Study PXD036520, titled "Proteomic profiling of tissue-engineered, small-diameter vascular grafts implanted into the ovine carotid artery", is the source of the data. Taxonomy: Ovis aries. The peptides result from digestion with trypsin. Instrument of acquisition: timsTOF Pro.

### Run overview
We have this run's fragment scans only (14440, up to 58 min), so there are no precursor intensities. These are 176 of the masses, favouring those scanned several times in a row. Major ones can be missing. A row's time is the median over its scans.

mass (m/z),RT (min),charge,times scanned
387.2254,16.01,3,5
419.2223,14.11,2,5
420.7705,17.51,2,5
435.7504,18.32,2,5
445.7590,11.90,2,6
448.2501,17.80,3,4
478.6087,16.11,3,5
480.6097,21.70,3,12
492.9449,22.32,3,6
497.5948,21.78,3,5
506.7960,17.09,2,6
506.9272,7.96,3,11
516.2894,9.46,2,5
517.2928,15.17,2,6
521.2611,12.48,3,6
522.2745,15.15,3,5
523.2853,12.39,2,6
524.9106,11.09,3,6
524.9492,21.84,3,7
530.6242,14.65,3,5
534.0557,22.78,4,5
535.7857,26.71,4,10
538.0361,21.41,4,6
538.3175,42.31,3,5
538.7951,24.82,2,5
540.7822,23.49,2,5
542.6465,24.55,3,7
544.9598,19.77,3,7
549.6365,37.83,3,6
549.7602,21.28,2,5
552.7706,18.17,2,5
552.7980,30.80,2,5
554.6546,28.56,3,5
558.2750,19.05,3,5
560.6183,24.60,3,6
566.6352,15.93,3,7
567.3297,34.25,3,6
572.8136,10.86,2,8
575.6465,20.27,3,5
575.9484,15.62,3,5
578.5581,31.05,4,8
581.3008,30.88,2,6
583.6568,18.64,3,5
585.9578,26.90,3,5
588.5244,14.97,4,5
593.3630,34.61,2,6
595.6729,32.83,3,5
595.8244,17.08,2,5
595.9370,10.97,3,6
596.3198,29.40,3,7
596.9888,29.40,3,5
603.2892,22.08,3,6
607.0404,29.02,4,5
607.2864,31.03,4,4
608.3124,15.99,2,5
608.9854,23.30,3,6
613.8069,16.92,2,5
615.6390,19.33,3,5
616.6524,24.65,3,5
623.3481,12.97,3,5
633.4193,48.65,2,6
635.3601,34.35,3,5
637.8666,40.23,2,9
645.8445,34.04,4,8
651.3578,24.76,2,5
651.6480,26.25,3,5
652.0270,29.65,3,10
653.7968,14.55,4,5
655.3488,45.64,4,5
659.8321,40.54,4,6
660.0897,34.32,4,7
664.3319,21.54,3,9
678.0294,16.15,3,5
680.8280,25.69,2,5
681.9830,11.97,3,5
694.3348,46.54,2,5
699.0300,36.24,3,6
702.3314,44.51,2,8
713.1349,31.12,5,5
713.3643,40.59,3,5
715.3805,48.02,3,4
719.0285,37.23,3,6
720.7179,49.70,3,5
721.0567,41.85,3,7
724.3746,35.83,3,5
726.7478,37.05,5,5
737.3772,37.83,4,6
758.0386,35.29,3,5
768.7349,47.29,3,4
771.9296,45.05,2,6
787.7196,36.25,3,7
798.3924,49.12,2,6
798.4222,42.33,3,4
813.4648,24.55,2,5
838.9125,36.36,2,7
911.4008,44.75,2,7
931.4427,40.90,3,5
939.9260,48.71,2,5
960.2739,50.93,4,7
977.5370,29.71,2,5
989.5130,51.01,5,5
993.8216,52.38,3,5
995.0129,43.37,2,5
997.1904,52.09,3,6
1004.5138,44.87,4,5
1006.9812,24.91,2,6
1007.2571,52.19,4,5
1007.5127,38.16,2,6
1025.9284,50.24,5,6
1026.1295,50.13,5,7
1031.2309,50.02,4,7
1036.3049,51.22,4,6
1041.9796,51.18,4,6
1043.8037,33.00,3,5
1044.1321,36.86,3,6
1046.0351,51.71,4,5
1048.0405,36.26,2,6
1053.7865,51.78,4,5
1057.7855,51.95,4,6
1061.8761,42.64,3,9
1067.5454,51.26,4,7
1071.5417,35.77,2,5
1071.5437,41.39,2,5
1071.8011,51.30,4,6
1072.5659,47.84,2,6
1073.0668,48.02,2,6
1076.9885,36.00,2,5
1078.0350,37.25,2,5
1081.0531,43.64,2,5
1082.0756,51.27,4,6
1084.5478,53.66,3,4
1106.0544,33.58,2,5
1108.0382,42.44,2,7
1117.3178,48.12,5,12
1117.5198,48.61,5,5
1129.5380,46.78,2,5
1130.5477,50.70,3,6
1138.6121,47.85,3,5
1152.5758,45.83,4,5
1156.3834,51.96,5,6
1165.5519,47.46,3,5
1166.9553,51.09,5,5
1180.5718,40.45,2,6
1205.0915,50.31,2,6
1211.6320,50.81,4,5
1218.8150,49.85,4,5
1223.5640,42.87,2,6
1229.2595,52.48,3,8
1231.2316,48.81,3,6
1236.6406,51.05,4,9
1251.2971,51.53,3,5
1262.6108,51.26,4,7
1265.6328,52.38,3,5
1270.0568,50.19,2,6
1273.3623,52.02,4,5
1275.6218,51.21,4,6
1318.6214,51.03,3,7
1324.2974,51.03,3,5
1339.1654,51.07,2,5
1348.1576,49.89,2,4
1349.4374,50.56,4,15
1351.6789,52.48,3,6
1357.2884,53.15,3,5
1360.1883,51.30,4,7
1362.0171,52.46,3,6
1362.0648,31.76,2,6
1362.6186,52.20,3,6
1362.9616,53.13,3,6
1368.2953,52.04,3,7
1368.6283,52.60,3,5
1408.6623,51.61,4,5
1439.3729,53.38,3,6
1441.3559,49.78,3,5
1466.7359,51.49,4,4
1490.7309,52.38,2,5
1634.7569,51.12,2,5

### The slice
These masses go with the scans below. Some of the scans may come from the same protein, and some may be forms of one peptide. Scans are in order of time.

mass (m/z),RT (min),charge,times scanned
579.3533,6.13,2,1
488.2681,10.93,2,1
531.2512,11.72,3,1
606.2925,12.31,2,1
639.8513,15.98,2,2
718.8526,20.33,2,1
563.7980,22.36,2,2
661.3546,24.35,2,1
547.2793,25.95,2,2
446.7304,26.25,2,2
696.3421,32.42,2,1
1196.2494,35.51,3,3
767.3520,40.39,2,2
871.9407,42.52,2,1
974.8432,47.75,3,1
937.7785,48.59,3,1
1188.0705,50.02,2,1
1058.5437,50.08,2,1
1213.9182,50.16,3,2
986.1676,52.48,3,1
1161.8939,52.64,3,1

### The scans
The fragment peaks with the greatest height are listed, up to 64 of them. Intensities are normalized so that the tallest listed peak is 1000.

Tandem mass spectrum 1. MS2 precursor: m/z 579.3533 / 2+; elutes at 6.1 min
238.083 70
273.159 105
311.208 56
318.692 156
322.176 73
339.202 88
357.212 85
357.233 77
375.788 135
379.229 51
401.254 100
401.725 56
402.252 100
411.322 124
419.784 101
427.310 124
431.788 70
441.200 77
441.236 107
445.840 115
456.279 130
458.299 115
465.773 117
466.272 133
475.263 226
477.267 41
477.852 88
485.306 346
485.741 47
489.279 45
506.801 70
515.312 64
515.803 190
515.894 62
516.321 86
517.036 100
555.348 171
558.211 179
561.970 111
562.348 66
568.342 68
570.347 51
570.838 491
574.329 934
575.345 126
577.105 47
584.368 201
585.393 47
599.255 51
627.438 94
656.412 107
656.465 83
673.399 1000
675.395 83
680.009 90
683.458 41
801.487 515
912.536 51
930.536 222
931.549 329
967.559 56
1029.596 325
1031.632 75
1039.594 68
Best hit: KVEKVVVSNR
Confidence in the match: 99%
Close rivals: none in contention
Source protein: Heat shock protein 90 alpha family class A member 1 (HSP90AA1, A0AC11BLB7)
Marked peaks: b3-H2O 339.202, b3 357.212, y7++ 401.254, int VEKV 456.279, y8++ 465.773, y8++ isotope 466.272, y4 475.263, b4 485.306, y9-NH3++ 506.801, y9++ 515.312, precursor-H2O++ 570.347, precursor-NH3++ 570.838, y5 574.329, b5 584.368, y6 673.399, b6 683.458, y7 801.487, y8-H2O 912.536, y8 930.536, y9 1029.596

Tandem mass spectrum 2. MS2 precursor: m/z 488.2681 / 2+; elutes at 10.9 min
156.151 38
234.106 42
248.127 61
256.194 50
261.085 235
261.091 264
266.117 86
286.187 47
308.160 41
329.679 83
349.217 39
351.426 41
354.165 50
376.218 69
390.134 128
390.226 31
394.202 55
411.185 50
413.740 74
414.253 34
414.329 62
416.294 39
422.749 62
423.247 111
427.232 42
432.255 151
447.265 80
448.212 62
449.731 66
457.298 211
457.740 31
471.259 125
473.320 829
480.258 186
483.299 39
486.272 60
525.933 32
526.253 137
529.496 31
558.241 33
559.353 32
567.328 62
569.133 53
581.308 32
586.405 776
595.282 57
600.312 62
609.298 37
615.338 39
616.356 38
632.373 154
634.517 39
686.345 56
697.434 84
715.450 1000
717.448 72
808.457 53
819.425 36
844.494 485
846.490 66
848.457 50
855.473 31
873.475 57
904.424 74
Best hit: MEEIGLKR
Confidence in the match: 99%
Close rivals: none in contention
Source protein: ADP ribosylation factor like GTPase 6 interacting protein 5 (ARL6IP5, A0AC11EFW8)
Marked peaks: b2 261.091, y2-NH3 286.187, b3 390.134, y7-H2O++ 413.740, y7++ 422.749, y4 473.320, y5 586.405, y6-H2O 697.434, y6 715.450, y7 844.494

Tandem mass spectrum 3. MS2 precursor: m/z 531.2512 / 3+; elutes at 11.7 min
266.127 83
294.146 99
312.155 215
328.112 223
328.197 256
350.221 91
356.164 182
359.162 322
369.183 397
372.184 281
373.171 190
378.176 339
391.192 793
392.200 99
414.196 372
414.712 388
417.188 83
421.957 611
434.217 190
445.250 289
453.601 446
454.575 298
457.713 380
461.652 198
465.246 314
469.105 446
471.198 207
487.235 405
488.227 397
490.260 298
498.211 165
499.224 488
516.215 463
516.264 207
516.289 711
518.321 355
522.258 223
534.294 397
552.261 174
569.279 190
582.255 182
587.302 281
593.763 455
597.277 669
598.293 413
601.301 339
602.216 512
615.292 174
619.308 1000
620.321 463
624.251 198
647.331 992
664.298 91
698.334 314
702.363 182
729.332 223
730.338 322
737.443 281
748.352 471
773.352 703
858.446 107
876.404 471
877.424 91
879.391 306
Best hit: GHAYSVTGAEEVESR
Confidence in the match: 99%
Close rivals: none in contention
Source protein: Calpain-2 catalytic subunit (JEQ12_003585, A0A6P3CWW1)
Marked peaks: b3 266.127, b8-H2O++ 378.176, y3 391.192, a5 488.227, y4 490.260, b5-H2O 498.211, b5 516.215, b6-H2O 597.277, y5-H2O 601.301, b6 615.292, y5 619.308, b7-H2O 698.334, y6-H2O 730.338, y6 748.352, b8 773.352, y8 876.404

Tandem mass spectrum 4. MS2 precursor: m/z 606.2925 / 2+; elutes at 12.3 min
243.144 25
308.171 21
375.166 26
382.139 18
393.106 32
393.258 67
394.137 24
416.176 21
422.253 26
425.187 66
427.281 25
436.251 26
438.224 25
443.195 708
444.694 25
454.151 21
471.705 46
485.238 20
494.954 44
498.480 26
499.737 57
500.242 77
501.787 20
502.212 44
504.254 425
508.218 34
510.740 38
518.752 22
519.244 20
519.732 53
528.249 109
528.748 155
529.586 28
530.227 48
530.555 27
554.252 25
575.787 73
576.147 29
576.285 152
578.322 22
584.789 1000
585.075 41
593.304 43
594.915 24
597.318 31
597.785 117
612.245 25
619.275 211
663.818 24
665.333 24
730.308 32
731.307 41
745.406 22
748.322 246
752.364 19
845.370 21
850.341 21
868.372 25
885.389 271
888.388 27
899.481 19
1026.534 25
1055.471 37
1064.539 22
Best hit: (+43.01)-LGIHEDSQNR
Confidence in the match: 85%
Close rivals: none in contention
Source protein: Heat shock protein 90 alpha family class A member 1 (HSP90AA1, A0AC11BLB7)
Marked peaks: int GIH 308.171, int HED 382.139, y7++ 443.195, y8++ 499.737, y4 504.254, b9++ 519.244, y9-NH3++ 519.732, y9++ 528.249, b5 593.304, precursor-NH3++ 597.785, y5 619.275, y6-H2O 730.308, y6-NH3 731.307, y6 748.322, y7 885.389, y9 1055.471

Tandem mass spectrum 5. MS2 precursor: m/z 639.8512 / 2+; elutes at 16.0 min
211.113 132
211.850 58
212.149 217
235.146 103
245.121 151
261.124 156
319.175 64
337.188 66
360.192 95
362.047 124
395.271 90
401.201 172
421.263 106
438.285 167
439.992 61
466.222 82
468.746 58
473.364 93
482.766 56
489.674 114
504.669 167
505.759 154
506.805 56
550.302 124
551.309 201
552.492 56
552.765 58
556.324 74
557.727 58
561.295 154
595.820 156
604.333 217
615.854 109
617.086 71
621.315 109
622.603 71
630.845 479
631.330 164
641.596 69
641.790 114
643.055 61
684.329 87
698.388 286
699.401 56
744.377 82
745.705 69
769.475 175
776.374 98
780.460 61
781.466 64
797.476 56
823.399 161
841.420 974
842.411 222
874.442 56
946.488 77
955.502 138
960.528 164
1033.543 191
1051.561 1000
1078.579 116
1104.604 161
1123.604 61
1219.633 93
Best hit: ARPIPYVYGSR
Confidence in the match: 99%
Close rivals: none in contention
Source protein: Glucose-6-phosphate dehydrogenase (G6PD, A0AC11C586)
Marked peaks: y2-NH3 245.121, int PY 261.124, y3 319.175, int PYV 360.192, b4-NH3 421.263, b4 438.285, y8-H2O++ 468.746, y10-NH3++ 595.820, y10++ 604.333, precursor-H2O++ 630.845, precursor-NH3++ 631.330, b6 698.388, y6 744.377, a7 769.475, b7 797.476, y7-H2O 823.399, y7 841.420, b8 960.528, y9-H2O 1033.543, y9 1051.561, b10 1104.604

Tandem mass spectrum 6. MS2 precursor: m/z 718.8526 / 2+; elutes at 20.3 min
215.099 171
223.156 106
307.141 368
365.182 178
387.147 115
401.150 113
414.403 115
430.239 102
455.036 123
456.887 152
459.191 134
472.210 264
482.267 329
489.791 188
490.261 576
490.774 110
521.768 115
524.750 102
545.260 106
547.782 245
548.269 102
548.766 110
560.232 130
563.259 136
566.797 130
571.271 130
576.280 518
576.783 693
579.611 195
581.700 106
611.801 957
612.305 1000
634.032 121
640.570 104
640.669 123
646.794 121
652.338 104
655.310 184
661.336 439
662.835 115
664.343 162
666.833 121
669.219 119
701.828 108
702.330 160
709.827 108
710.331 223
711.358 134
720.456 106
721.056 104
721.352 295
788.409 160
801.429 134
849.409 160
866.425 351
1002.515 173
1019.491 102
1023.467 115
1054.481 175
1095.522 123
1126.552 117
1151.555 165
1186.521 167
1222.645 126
Best hit: DVAGDIFRQQC(+57.02)K
Confidence in the match: 99%
Close rivals: none in contention
Source protein: Glucose-6-phosphate dehydrogenase (G6PD, A0AC11C586)
Marked peaks: b2 215.099, y2 307.141, y7++ 490.261, y8++ 547.782, y4 563.259, b6 571.271, y9++ 576.280, y9++ isotope 576.783, y10++ 611.801, y10++ isotope 612.305, y11-H2O++ 652.338, y11++ 661.336, y5-NH3 702.330, precursor-NH3++ 710.331, y6-NH3 849.409, y6 866.425, b9 1002.515, y9 1151.555

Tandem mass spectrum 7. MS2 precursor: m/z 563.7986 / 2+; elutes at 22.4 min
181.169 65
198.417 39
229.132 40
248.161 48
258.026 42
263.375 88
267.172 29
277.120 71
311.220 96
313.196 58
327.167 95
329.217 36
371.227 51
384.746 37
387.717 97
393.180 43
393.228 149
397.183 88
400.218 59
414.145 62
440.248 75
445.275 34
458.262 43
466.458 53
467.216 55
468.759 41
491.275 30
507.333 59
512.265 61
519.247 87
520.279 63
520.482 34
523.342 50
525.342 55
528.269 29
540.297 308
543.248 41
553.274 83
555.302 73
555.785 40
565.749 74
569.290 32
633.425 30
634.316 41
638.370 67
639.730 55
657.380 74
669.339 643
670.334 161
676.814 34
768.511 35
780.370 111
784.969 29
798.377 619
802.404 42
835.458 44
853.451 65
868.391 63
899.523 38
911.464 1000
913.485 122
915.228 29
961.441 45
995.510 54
Best hit: SKLEEFFAR
Confidence in the match: 99%
Close rivals: none in contention
Source protein: Glucose-6-phosphate dehydrogenase (G6PD, A0AC11C586)
Marked peaks: y2-NH3 229.132, int EF 277.120, b3 329.217, int KLE 371.227, y3 393.228, b4-H2O 440.248, b4 458.262, int LEEF 519.247, y8++ 520.279, y4 540.297, b5-H2O 569.290, y5 669.339, y6-H2O 780.370, y6 798.377, y7 911.464

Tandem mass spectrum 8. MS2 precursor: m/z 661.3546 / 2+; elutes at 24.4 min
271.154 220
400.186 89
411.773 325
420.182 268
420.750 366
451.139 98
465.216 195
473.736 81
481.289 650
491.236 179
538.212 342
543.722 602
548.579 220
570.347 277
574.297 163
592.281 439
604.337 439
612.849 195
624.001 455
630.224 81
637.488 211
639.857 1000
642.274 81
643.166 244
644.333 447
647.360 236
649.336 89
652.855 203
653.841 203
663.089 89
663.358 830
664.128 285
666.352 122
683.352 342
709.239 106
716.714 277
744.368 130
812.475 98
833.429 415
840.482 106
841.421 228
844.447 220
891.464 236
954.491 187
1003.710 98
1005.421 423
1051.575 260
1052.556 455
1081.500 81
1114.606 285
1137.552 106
Relative to scan 5, this peptide measures about 43.01 Da heavier. Recurring here: scan 5's y6, y7, y9 and y10++. Shifted by that mass: that scan's b4 to 481.289, b7 to 840.482.
Best hit: (+43.01)-ARPIPYVYGSR
Confidence in the match: 80%
Close rivals: none in contention
Source protein: Glucose-6-phosphate dehydrogenase (G6PD, A0AC11C586), if the peptide is right
Marked peaks: b2 271.154, y4-NH3 465.216, b4 481.289, b10++ 574.297, y10++ 604.337, y6 744.368, a7 812.475, b7 840.482, y7 841.421, y8 954.491, y9 1051.575

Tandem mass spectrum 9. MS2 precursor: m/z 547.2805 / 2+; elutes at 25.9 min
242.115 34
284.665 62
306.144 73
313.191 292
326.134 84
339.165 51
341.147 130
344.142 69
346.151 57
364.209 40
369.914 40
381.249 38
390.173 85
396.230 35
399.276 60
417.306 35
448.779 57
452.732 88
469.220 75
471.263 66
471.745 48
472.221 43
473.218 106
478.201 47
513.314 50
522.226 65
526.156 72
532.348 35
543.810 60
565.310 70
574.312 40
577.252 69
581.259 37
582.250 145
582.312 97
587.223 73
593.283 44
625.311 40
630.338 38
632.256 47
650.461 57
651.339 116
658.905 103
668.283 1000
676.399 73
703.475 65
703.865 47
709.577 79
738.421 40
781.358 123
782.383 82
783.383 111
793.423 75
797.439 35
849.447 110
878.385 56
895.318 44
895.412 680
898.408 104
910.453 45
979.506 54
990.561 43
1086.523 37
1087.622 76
Best hit: VVNISSMMGR
Confidence in the match: 90%
Close rivals: none in contention
Source protein: 3-hydroxybutyrate dehydrogenase 1 (BDH1, A0AC11DMY5)
Marked peaks: b3 313.191, y6-NH3++ 326.134, y3-NH3 346.151, y5 581.259, y6 668.283, y7 781.358, y8-NH3 878.385, y8 895.412

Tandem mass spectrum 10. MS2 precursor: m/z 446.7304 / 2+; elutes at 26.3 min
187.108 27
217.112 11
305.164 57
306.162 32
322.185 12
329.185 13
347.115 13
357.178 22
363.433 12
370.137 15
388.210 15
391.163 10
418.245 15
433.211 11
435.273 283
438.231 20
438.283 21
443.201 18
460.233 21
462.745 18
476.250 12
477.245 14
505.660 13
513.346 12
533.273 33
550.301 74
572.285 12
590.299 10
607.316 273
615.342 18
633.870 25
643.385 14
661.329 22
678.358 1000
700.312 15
Best hit: DVAGDIFR
Confidence in the match: 99%
Close rivals: none in contention
Source protein: Glucose-6-phosphate dehydrogenase (G6PD, A0AC11C586)
Marked peaks: a2 187.108, y2-NH3 305.164, y2 322.185, int AGDI 357.178, y3-NH3 418.245, int GDIF 433.211, y3 435.273, y4-NH3 533.273, y4 550.301, y5-NH3 590.299, y5 607.316, y6-NH3 661.329, y6 678.358

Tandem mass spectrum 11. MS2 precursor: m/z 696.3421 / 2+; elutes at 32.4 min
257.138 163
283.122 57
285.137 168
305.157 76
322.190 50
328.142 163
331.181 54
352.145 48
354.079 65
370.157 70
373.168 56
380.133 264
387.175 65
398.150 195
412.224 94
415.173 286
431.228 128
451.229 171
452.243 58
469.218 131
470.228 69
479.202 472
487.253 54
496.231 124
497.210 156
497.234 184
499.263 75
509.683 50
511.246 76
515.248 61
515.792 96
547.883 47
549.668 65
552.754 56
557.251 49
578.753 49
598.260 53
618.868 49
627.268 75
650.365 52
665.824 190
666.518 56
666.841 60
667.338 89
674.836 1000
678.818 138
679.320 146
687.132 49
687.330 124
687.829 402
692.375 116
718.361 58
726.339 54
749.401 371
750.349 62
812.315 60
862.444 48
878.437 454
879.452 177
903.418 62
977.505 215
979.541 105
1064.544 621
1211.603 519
Best hit: (+43.01)-HFSVEGQLEFR
Confidence in the match: 90%
Close rivals: none in contention
Source protein: Heat shock protein 90 alpha family class A member 1 (HSP90AA1, A0AC11BLB7)
Marked peaks: y2-NH3 305.157, y2 322.190, b2 328.142, a3 387.175, b3 415.173, y3 451.229, b4-H2O 496.231, precursor-H2O++ 687.330, precursor-NH3++ 687.829, y5 692.375, y6 749.401, y7 878.437, y8 977.505, y9 1064.544, y10 1211.603

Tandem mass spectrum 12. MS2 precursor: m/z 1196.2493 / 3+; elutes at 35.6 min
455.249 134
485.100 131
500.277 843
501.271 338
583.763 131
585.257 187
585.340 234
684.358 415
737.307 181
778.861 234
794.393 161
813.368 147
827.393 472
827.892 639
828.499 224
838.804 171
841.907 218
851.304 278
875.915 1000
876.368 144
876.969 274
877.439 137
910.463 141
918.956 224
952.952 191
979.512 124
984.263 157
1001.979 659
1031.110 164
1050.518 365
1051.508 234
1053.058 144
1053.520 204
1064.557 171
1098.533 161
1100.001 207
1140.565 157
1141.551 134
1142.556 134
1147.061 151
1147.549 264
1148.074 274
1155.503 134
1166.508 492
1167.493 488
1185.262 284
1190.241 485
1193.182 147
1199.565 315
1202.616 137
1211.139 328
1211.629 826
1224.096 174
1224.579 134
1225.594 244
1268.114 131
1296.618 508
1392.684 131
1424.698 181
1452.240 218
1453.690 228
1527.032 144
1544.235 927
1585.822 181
Best hit: ELSGLPSGPSAGSGPPPPPPGPPPPPVPTSSGSDDSASR
Confidence in the match: 90%
Close rivals: none in contention
Source protein: Adenylyl cyclase-associated protein (JEQ12_000182, A0A836APE0)
Marked peaks: b5 500.277, int PPPPPV 585.340, b7 684.358, y7 737.307, y16++ 778.861, y17++ 827.393, y17++ isotope 827.892, y18++ 875.915, y20++ 952.952, b12 1053.520, y23++ 1098.533, b13 1140.565, y24++ 1147.061, y12 1166.508, precursor-H2O+++ 1190.241, y26++ 1224.096, y34++ 1544.235

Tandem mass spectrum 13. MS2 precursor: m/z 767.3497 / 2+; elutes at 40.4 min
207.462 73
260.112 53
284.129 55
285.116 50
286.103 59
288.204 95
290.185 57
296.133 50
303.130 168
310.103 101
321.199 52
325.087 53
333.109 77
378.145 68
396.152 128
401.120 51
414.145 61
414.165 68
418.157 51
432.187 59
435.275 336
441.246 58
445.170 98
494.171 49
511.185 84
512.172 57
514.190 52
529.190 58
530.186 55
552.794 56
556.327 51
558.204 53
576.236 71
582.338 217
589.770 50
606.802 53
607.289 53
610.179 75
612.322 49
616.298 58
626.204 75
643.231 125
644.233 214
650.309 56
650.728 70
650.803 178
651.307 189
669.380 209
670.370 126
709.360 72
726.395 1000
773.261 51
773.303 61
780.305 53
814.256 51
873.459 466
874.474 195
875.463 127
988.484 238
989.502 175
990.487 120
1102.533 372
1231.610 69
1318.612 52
Best hit: ESSQNDFGSFFLR
Confidence in the match: 99%
Close rivals: none in contention
Source protein: Leucine-rich PPR motif-containing protein, mitochondrial (JEQ12_014010, A0A836D3G6)
Marked peaks: b3-H2O 286.103, y2 288.204, int SSQ 303.130, b4-H2O 414.165, y3 435.275, int SQND 445.170, b5-NH3 529.190, y4 582.338, y10-H2O++ 606.802, y10-NH3++ 607.289, b6-H2O 643.231, y11-H2O++ 650.309, y11-NH3++ 650.803, y11-NH3++ isotope 651.307, y5 669.380, y6-NH3 709.360, y6 726.395, y7 873.459, y8 988.484, y9 1102.533

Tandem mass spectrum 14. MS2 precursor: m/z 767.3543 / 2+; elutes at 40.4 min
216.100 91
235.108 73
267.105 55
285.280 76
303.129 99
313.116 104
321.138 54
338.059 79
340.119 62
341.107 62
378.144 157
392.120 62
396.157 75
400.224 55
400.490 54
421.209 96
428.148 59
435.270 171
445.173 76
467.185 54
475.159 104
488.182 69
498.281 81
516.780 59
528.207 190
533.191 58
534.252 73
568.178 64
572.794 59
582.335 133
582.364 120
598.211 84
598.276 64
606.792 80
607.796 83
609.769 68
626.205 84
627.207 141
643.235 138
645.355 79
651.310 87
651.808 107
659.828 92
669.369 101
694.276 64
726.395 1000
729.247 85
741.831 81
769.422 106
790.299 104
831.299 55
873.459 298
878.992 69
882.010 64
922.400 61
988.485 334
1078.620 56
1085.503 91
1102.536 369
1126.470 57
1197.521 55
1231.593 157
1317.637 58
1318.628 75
Same precursor as scan 13 and at about the same time. The peaks in common include that scan's y3, y4, y5, y6, y7, y8 and y9.
Best hit: ESSQNDFGSFFLR
Confidence in the match: 99%
Close rivals: none in contention
Source protein: Leucine-rich PPR motif-containing protein, mitochondrial (JEQ12_014010, A0A836D3G6)
Marked peaks: int SF 235.108, int SSQ 303.129, y3 435.270, b5-H2O 528.207, y4 582.335, y10-H2O++ 606.792, b6-H2O 643.235, y5 669.369, y6 726.395, b7-H2O 790.299, y7 873.459, y8 988.485, y9-NH3 1085.503, y9 1102.536, y11 1317.637

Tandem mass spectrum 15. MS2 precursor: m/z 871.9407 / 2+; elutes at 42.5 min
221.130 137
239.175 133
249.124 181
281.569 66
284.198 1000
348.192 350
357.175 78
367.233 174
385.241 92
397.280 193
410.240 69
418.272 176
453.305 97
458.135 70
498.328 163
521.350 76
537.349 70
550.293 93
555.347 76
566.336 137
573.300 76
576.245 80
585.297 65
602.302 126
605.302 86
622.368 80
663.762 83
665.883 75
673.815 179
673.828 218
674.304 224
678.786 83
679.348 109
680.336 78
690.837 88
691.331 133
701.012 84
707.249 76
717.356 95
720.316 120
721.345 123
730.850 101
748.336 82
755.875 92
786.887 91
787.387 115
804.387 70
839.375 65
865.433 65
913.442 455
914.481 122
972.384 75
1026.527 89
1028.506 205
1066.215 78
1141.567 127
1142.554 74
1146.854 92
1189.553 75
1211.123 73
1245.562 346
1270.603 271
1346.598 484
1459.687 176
Best hit: AVLITGC(+57.02)DSGFGFSLAK
Confidence in the match: 99%
Close rivals: none in contention
Source protein: 3-hydroxybutyrate dehydrogenase 1 (BDH1, A0AC11DMY5)
Marked peaks: b3 284.198, int FSL 348.192, b4 397.280, y4 418.272, b5 498.328, b6-H2O 537.349, b6 555.347, y6 622.368, y13++ 673.815, y14-H2O++ 721.345, y15++ 786.887, y15++ isotope 787.387, y10 1028.506, y12 1245.562, y13 1346.598, y14 1459.687

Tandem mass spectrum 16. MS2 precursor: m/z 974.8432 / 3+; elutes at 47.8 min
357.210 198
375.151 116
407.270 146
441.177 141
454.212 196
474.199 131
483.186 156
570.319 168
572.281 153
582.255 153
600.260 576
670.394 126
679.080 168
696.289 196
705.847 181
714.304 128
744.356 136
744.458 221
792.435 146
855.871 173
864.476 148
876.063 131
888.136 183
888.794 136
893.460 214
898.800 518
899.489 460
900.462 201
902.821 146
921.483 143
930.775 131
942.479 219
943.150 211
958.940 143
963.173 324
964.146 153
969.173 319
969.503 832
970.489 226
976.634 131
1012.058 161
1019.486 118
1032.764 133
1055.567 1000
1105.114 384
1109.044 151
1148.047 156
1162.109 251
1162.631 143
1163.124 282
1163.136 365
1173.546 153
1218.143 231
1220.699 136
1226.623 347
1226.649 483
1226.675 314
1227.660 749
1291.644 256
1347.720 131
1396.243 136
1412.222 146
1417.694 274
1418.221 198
Best hit: VENQENVSNLVIEDTELKQVAYIFK
Confidence in the match: 90%
Close rivals: none in contention
Source protein: Adenylyl cyclase-associated protein (JEQ12_000182, A0A836APE0)
Marked peaks: y3 407.270, y4 570.319, b5-H2O 582.255, b5 600.260, y11++ 670.394, b6-H2O 696.289, b6 714.304, y23+++ 898.800, precursor-NH3+++ 969.173, precursor-NH3+++ isotope 969.503, y17++ 1012.058, b18-NH3++ 1019.486, y18++ 1055.567, y19++ 1105.114, y20++ 1162.109, y21-NH3++ 1218.143, y10-H2O 1220.699, b11 1226.623, y21++ 1226.649, y23++ 1347.720, y24++ 1412.222

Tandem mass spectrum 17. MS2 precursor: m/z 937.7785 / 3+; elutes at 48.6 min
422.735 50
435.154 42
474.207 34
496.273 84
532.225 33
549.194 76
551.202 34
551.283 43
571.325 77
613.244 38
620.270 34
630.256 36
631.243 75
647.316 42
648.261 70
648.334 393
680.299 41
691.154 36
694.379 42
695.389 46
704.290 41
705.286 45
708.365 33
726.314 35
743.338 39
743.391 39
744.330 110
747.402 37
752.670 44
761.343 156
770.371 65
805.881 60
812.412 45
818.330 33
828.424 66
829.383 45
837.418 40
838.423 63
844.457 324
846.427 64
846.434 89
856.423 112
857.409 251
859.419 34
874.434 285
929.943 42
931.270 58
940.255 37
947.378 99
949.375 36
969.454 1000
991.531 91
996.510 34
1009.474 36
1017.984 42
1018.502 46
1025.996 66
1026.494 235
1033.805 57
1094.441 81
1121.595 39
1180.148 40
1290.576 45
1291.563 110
Best hit: SSEMNVLIPTEGGDFNEFPVPEQFK
Confidence in the match: 90%
Close rivals: none in contention
Source protein: Adenylyl cyclase-associated protein (JEQ12_000182, A0A836APE0)
Marked peaks: y7++ 422.735, b4 435.154, y8++ 496.273, b5 549.194, y4 551.283, a6 620.270, b6-H2O 630.256, b6-NH3 631.243, b6 648.261, y5 648.334, b7-H2O 743.338, b7-NH3 744.330, y6 747.402, b7 761.343, y14++ 805.881, y7 844.457, a8 846.434, b8-H2O 856.423, b8-NH3 857.409, b8 874.434, y17++ 969.454, y8 991.531, y18++ 1025.996

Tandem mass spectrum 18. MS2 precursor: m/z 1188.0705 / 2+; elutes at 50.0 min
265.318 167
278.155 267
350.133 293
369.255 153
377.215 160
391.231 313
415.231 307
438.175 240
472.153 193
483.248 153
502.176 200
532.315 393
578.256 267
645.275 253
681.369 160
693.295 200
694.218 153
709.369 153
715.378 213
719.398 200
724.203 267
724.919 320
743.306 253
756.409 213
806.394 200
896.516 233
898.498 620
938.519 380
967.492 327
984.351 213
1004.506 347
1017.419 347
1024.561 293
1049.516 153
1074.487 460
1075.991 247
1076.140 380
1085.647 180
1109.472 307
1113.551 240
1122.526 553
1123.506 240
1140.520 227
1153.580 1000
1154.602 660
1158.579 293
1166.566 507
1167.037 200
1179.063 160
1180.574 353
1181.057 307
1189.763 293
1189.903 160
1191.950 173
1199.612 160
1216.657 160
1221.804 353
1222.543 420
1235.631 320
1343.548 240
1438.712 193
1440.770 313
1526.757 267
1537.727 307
Best hit: LIAAYC(+57.02)NMGDIEGASTILGFMK
Confidence in the match: 90%
Close rivals: none in contention
Source protein: Leucine-rich PPR motif-containing protein, mitochondrial (JEQ12_014010, A0A836D3G6)
Marked peaks: y2 278.155, b4 369.255, b5 532.315, b7 806.394, y10 1024.561, b10 1109.472, y21-H2O++ 1122.526, y11 1153.580, precursor-H2O++ 1179.063, b11 1222.543, y14 1438.712

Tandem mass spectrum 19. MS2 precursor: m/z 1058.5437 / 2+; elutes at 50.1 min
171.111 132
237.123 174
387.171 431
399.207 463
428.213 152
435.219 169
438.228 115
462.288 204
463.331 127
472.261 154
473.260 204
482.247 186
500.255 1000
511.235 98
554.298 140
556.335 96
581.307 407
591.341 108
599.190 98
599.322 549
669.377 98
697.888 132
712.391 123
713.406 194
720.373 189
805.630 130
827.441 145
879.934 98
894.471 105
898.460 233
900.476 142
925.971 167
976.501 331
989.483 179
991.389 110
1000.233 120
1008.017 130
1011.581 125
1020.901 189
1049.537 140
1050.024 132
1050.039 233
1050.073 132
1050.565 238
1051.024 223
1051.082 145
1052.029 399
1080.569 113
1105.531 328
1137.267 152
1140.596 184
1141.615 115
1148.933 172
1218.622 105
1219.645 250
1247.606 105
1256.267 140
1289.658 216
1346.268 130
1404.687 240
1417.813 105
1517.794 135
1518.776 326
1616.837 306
Best hit: TPMGIVLDALEQQEETITK
Confidence in the match: 99%
Close rivals: none in contention
Source protein: ADP ribosylation factor like GTPase 6 interacting protein 5 (ARL6IP5, A0AC11EFW8)
Marked peaks: a2 171.111, b4 387.171, int PMGI 399.207, y4 462.288, a5 472.261, b5-H2O 482.247, b5 500.255, b6-H2O 581.307, y5 591.341, b6 599.322, y6 720.373, b8 827.441, b9 898.460, y8 976.501, y18++ 1008.017, precursor-H2O++ 1049.537, precursor-NH3++ 1050.039, y9 1105.531, b11 1140.596, y10 1218.622, y11 1289.658, y12 1404.687, y13 1517.794, y14 1616.837

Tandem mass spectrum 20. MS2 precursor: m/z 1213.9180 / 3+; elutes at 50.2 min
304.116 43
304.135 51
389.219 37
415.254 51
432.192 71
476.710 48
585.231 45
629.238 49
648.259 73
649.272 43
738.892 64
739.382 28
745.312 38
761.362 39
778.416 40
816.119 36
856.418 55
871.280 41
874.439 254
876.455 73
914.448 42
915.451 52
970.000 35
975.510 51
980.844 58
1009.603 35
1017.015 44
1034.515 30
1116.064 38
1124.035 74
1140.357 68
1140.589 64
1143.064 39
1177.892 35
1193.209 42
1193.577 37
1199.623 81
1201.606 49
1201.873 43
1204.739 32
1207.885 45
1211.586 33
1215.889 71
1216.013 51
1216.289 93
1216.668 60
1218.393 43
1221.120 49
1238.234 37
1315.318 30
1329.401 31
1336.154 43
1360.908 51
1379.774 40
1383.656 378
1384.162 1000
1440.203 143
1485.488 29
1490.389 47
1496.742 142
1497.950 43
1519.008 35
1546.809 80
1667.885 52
Best hit: none found

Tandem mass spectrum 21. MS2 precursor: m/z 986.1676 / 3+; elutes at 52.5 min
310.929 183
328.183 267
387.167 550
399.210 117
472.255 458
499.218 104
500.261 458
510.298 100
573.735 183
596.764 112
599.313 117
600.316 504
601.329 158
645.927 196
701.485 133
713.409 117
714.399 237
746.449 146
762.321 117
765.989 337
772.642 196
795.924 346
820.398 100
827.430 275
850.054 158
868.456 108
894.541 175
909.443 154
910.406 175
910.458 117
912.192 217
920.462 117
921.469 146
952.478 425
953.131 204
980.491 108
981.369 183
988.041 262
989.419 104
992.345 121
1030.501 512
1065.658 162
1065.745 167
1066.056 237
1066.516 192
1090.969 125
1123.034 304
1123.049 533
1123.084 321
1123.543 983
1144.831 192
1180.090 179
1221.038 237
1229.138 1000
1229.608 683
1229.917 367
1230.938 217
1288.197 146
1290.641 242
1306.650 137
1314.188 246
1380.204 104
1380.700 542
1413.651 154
Compared with scan 19, this peptide measures about 840.41 Da heavier. Shared peaks include scan 19's b4, b5, b6 and b8.
Best hit: TPMGIVLDALEQQEETITKFSDYISK
Confidence in the match: 90%
Close rivals: none in contention
Source protein: ADP ribosylation factor like GTPase 6 interacting protein 5 (ARL6IP5, A0AC11EFW8)
Marked peaks: b4 387.167, int PMGI 399.210, b5 500.261, y4 510.298, b6 599.313, y10++ 601.329, b8 827.430, precursor-NH3+++ 980.491, y19++ 1123.049, b20++ 1123.084, y19++ isotope 1123.543, y21++ 1229.138, y23++ 1314.188

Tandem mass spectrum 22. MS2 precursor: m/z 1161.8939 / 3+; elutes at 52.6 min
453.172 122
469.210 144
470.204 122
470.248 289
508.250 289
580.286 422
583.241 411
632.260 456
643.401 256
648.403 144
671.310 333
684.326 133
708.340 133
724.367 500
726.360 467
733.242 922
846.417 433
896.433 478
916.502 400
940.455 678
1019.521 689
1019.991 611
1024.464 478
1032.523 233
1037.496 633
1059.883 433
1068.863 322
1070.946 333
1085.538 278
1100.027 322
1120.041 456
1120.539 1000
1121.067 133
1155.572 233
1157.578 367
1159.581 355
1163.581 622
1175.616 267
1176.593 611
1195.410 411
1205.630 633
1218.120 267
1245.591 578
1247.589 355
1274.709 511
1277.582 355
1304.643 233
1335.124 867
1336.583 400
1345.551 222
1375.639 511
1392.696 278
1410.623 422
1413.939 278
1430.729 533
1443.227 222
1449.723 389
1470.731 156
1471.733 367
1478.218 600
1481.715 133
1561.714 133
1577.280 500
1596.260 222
Best hit: NVEWATATC(+57.02)VLGFGVFGIWSEGADGTDINAVAR
Confidence in the match: 90%
Close rivals: none in contention
Source protein: EMAP like 2 (EML2, A0AC11BFR6)
Marked peaks: y12++ 580.286, b5-NH3 583.241, y6 643.401, y9 916.502, y11-NH3 1085.538, y22++ 1120.041, y22++ isotope 1120.539, y12 1159.581, y23++ 1176.593, b11 1245.591, y14 1375.639, y29++ 1478.218, y15 1561.714

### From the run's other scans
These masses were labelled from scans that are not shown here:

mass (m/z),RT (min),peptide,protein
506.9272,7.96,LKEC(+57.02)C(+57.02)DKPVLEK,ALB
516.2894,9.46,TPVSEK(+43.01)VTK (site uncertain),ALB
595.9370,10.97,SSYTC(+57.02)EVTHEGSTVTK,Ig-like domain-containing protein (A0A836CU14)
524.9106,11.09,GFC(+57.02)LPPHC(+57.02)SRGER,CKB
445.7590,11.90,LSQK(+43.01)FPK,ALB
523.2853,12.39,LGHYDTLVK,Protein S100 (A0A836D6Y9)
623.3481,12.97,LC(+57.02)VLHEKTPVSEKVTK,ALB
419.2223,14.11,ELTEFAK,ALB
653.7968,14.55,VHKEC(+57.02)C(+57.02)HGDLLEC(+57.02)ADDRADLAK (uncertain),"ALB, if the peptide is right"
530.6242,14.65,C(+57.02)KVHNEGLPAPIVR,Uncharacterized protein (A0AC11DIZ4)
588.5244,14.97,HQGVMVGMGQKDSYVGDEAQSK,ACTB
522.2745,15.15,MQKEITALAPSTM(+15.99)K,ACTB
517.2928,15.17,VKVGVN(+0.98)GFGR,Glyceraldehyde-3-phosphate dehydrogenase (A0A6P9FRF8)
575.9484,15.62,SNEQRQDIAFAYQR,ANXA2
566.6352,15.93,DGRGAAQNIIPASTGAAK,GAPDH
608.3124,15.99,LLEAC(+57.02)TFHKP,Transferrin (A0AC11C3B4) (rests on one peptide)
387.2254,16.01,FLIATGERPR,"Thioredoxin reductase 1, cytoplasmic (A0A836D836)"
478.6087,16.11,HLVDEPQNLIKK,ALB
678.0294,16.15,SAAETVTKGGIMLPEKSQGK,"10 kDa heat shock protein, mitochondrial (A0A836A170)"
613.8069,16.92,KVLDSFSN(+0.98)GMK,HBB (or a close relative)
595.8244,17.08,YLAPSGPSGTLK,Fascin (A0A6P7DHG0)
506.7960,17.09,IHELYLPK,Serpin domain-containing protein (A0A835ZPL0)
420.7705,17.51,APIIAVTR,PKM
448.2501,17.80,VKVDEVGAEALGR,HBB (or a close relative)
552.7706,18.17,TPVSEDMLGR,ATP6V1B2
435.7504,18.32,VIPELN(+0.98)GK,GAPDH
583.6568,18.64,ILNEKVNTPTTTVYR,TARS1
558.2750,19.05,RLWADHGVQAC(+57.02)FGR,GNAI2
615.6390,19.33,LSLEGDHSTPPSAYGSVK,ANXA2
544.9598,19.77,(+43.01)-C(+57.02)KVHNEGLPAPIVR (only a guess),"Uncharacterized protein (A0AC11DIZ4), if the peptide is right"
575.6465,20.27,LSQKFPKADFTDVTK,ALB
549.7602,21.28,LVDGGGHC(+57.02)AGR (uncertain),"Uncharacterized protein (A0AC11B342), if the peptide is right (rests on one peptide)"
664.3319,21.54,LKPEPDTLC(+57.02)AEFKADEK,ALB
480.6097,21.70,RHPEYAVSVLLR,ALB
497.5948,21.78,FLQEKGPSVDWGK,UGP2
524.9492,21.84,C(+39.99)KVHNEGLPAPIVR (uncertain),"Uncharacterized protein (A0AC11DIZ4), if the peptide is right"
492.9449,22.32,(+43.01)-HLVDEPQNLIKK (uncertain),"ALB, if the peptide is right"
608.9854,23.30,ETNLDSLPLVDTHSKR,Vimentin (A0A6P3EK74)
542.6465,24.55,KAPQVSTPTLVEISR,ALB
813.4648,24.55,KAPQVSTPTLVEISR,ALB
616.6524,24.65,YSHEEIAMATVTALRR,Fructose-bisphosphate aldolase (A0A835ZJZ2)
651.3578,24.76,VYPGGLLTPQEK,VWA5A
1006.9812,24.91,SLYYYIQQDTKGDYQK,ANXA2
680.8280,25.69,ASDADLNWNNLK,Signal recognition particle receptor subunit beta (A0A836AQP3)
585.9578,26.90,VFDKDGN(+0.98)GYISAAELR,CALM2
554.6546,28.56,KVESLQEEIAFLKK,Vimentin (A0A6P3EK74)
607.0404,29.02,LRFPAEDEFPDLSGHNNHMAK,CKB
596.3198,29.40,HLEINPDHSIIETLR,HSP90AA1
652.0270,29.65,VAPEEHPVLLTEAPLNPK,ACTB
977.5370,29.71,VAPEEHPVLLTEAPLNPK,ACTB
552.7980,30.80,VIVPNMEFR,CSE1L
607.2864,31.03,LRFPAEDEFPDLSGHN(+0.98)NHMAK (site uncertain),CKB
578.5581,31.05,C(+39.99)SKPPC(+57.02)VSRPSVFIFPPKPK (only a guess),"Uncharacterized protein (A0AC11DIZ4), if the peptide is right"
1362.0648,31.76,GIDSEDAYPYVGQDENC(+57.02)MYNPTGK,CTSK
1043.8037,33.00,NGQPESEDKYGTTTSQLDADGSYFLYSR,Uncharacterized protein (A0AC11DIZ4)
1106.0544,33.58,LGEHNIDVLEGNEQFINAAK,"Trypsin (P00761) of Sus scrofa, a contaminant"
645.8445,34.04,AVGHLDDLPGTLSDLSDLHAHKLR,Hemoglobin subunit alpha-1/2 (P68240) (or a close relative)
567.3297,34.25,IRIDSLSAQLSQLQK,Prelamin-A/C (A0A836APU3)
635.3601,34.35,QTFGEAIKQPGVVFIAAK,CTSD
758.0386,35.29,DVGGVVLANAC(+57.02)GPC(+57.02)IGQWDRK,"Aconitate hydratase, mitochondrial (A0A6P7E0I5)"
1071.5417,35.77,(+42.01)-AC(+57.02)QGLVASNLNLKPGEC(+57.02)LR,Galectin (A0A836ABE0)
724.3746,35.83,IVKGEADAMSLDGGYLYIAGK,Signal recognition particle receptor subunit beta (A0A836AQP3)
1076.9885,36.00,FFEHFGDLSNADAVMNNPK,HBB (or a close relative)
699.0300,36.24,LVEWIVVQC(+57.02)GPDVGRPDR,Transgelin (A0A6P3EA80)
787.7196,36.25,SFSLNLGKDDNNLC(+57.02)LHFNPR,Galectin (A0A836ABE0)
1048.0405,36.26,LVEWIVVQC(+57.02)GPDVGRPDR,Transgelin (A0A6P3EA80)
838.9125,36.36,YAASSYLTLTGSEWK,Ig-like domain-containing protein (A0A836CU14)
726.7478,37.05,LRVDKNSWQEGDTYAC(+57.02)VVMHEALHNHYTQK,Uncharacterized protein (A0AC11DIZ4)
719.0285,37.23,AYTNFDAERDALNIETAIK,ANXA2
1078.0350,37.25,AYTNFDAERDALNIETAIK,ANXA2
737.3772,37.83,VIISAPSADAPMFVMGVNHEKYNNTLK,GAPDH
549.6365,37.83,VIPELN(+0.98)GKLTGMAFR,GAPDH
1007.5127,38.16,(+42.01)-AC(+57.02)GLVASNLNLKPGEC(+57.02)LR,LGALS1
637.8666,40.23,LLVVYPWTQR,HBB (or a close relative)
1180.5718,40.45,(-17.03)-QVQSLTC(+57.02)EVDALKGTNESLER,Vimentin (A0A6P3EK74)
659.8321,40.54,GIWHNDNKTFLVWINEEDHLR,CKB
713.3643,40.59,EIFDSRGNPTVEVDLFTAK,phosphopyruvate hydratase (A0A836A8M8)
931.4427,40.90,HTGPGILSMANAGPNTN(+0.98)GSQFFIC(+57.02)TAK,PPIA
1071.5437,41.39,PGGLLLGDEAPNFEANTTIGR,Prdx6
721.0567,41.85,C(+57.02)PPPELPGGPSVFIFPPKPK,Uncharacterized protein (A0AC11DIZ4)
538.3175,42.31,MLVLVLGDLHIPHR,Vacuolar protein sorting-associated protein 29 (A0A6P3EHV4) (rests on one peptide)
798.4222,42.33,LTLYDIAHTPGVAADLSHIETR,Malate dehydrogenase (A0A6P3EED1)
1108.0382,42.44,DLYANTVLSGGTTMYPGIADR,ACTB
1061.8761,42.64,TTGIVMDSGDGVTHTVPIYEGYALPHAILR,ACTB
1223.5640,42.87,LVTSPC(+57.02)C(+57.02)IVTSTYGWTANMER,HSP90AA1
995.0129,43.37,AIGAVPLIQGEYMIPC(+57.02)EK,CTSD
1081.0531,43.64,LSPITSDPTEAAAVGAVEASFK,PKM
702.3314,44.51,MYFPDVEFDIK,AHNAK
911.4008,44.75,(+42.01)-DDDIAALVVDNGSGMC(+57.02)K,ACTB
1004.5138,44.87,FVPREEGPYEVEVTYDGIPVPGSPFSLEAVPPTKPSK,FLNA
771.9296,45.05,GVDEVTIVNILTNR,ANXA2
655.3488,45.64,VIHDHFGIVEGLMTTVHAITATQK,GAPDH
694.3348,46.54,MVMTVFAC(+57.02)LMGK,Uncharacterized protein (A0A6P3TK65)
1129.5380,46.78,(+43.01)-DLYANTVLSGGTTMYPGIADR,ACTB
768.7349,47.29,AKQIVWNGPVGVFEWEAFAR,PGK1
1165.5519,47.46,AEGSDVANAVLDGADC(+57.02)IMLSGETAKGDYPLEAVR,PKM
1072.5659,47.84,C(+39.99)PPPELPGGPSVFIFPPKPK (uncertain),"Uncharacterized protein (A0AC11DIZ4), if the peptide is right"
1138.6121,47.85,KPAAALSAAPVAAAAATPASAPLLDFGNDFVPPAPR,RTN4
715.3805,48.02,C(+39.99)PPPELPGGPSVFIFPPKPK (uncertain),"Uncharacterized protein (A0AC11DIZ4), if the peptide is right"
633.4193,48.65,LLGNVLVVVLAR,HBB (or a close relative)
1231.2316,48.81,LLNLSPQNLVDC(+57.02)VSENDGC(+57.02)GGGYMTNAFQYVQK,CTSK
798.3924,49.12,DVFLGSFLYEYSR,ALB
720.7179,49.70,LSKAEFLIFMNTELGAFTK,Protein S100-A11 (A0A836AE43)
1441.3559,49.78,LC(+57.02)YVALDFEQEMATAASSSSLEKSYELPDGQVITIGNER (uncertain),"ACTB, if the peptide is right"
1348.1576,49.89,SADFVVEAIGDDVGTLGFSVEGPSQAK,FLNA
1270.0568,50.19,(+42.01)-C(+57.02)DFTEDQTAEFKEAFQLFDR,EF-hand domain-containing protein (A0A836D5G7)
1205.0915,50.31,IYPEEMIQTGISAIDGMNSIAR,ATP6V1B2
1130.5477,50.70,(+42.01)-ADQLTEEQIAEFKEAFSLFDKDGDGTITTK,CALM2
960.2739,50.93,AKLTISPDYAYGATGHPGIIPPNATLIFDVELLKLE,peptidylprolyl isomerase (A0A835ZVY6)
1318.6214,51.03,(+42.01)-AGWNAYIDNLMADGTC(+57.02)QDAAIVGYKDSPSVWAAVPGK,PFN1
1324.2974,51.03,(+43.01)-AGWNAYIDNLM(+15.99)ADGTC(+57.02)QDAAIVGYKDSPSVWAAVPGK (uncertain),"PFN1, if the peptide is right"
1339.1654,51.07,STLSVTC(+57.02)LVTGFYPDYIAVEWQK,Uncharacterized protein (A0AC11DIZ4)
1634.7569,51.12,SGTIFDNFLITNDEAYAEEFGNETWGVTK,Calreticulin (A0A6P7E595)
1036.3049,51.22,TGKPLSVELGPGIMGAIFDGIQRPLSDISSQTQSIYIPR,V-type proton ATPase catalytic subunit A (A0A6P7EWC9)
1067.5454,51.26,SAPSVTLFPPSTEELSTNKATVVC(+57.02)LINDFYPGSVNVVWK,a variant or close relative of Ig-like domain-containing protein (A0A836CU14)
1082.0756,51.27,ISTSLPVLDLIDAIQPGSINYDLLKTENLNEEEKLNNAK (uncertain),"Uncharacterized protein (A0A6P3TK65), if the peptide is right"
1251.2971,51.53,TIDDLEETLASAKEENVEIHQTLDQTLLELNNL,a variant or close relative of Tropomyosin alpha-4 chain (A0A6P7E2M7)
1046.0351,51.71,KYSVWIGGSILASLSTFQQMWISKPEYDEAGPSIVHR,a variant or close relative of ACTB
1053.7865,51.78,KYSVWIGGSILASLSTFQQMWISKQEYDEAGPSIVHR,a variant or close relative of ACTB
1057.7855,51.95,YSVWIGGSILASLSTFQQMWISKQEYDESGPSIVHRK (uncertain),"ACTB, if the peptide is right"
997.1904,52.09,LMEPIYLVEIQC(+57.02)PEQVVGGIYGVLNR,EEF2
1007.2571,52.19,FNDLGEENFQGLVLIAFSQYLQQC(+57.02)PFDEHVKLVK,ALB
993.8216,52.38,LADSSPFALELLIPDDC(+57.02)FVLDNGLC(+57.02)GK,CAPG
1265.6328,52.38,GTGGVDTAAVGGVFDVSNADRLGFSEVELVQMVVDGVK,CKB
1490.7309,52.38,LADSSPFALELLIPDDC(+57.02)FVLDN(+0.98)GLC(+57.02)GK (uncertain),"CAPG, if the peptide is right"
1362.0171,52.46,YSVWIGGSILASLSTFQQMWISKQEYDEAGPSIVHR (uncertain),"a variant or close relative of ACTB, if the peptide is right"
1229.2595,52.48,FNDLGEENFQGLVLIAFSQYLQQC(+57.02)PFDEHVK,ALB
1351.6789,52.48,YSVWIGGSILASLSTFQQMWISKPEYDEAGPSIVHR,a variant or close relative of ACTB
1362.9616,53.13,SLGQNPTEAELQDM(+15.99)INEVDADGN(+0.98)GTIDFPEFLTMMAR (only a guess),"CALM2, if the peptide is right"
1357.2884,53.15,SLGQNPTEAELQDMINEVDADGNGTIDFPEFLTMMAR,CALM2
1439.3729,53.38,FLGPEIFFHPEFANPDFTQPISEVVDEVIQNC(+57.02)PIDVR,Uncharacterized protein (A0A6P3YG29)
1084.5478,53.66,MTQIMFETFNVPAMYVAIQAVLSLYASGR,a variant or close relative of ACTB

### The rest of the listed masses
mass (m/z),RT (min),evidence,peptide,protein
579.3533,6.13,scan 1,KVEKVVVSNR,HSP90AA1
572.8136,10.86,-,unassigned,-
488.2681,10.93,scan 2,MEEIGLKR,ARL6IP5
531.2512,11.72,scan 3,GHAYSVTGAEEVESR,Calpain-2 catalytic subunit (A0A6P3CWW1)
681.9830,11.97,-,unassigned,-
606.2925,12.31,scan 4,(+43.01)-LGIHEDSQNR,HSP90AA1
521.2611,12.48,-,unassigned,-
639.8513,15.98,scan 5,ARPIPYVYGSR,G6PD
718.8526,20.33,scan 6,DVAGDIFRQQC(+57.02)K,G6PD
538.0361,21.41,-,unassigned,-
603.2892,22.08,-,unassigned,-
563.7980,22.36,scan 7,SKLEEFFAR,G6PD
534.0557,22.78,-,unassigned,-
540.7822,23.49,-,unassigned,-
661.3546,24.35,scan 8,(+43.01)-ARPIPYVYGSR (uncertain),"G6PD, if the peptide is right"
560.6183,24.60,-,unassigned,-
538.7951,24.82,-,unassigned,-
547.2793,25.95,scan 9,VVNISSMMGR,BDH1
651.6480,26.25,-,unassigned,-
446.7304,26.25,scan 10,DVAGDIFR,G6PD
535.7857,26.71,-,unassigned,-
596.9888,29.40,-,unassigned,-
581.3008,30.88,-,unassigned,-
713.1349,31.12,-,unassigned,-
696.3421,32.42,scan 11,(+43.01)-HFSVEGQLEFR,HSP90AA1
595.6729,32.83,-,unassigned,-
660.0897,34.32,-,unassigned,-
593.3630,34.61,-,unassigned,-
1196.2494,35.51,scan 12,ELSGLPSGPSAGSGPPPPPPGPPPPPVPTSSGSDDSASR,Adenylyl cyclase-associated protein (A0A836APE0)
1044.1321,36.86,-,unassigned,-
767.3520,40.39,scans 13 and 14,ESSQNDFGSFFLR,"Leucine-rich PPR motif-containing protein, mitochondrial (A0A836D3G6)"
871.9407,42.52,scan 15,AVLITGC(+57.02)DSGFGFSLAK,BDH1
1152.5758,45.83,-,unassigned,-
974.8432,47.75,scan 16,VENQENVSNLVIEDTELKQVAYIFK,Adenylyl cyclase-associated protein (A0A836APE0)
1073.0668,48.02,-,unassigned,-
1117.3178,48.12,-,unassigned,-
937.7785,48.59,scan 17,SSEMNVLIPTEGGDFNEFPVPEQFK,Adenylyl cyclase-associated protein (A0A836APE0)
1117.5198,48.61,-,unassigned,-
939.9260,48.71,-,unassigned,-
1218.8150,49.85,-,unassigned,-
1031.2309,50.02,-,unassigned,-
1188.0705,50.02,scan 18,LIAAYC(+57.02)NMGDIEGASTILGFMK,"Leucine-rich PPR motif-containing protein, mitochondrial (A0A836D3G6)"
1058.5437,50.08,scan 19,TPMGIVLDALEQQEETITK,ARL6IP5
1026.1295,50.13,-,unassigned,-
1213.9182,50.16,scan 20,unassigned,-
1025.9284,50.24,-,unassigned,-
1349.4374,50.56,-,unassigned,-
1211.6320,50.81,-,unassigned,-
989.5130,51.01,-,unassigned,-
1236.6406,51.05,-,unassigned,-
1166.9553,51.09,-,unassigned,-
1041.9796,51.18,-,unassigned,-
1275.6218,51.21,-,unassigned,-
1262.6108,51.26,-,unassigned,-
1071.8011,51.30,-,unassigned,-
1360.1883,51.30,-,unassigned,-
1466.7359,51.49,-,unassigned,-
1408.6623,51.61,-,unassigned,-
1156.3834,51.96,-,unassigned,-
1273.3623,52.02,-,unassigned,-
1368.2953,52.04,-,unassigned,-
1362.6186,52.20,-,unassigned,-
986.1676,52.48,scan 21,TPMGIVLDALEQQEETITKFSDYISK,ARL6IP5
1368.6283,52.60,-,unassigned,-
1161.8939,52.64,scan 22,NVEWATATC(+57.02)VLGFGVFGIWSEGADGTDINAVAR,EML2

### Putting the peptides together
- Scans 1, 4 and 11: 3 peptides of Heat shock protein 90 alpha family class A member 1 (HSP90AA1, A0AC11BLB7). These scans cover residues 384-394, 503-512 and 638-647 of its 788 residues.
- Scans 2, 19 and 21: 3 peptides of ADP ribosylation factor like GTPase 6 interacting protein 5 (ARL6IP5, A0AC11EFW8). These scans cover residues 160-193 of its 196 residues.
- Scans 5, 6, 7 and 10: 4 peptides of Glucose-6-phosphate dehydrogenase (G6PD, A0AC11C586). These scans cover residues 195-203, 474-485 and 576-586 of its 614 residues. Scan 8 may belong here too.
- Scans 9 and 15: 2 peptides of 3-hydroxybutyrate dehydrogenase 1 (BDH1, A0AC11DMY5). These scans cover residues 123-139 and 256-265 of its 410 residues.
- Scans 12, 16 and 17: 3 peptides of Adenylyl cyclase-associated protein (JEQ12_000182, A0A836APE0). These scans cover residues 723-761, 835-859 and 938-962 of its 979 residues.
- Scans 13, 14 and 18: 2 peptides of Leucine-rich PPR motif-containing protein, mitochondrial (JEQ12_014010, A0A836D3G6). These scans cover residues 204-225 and 367-379 of its 1391 residues.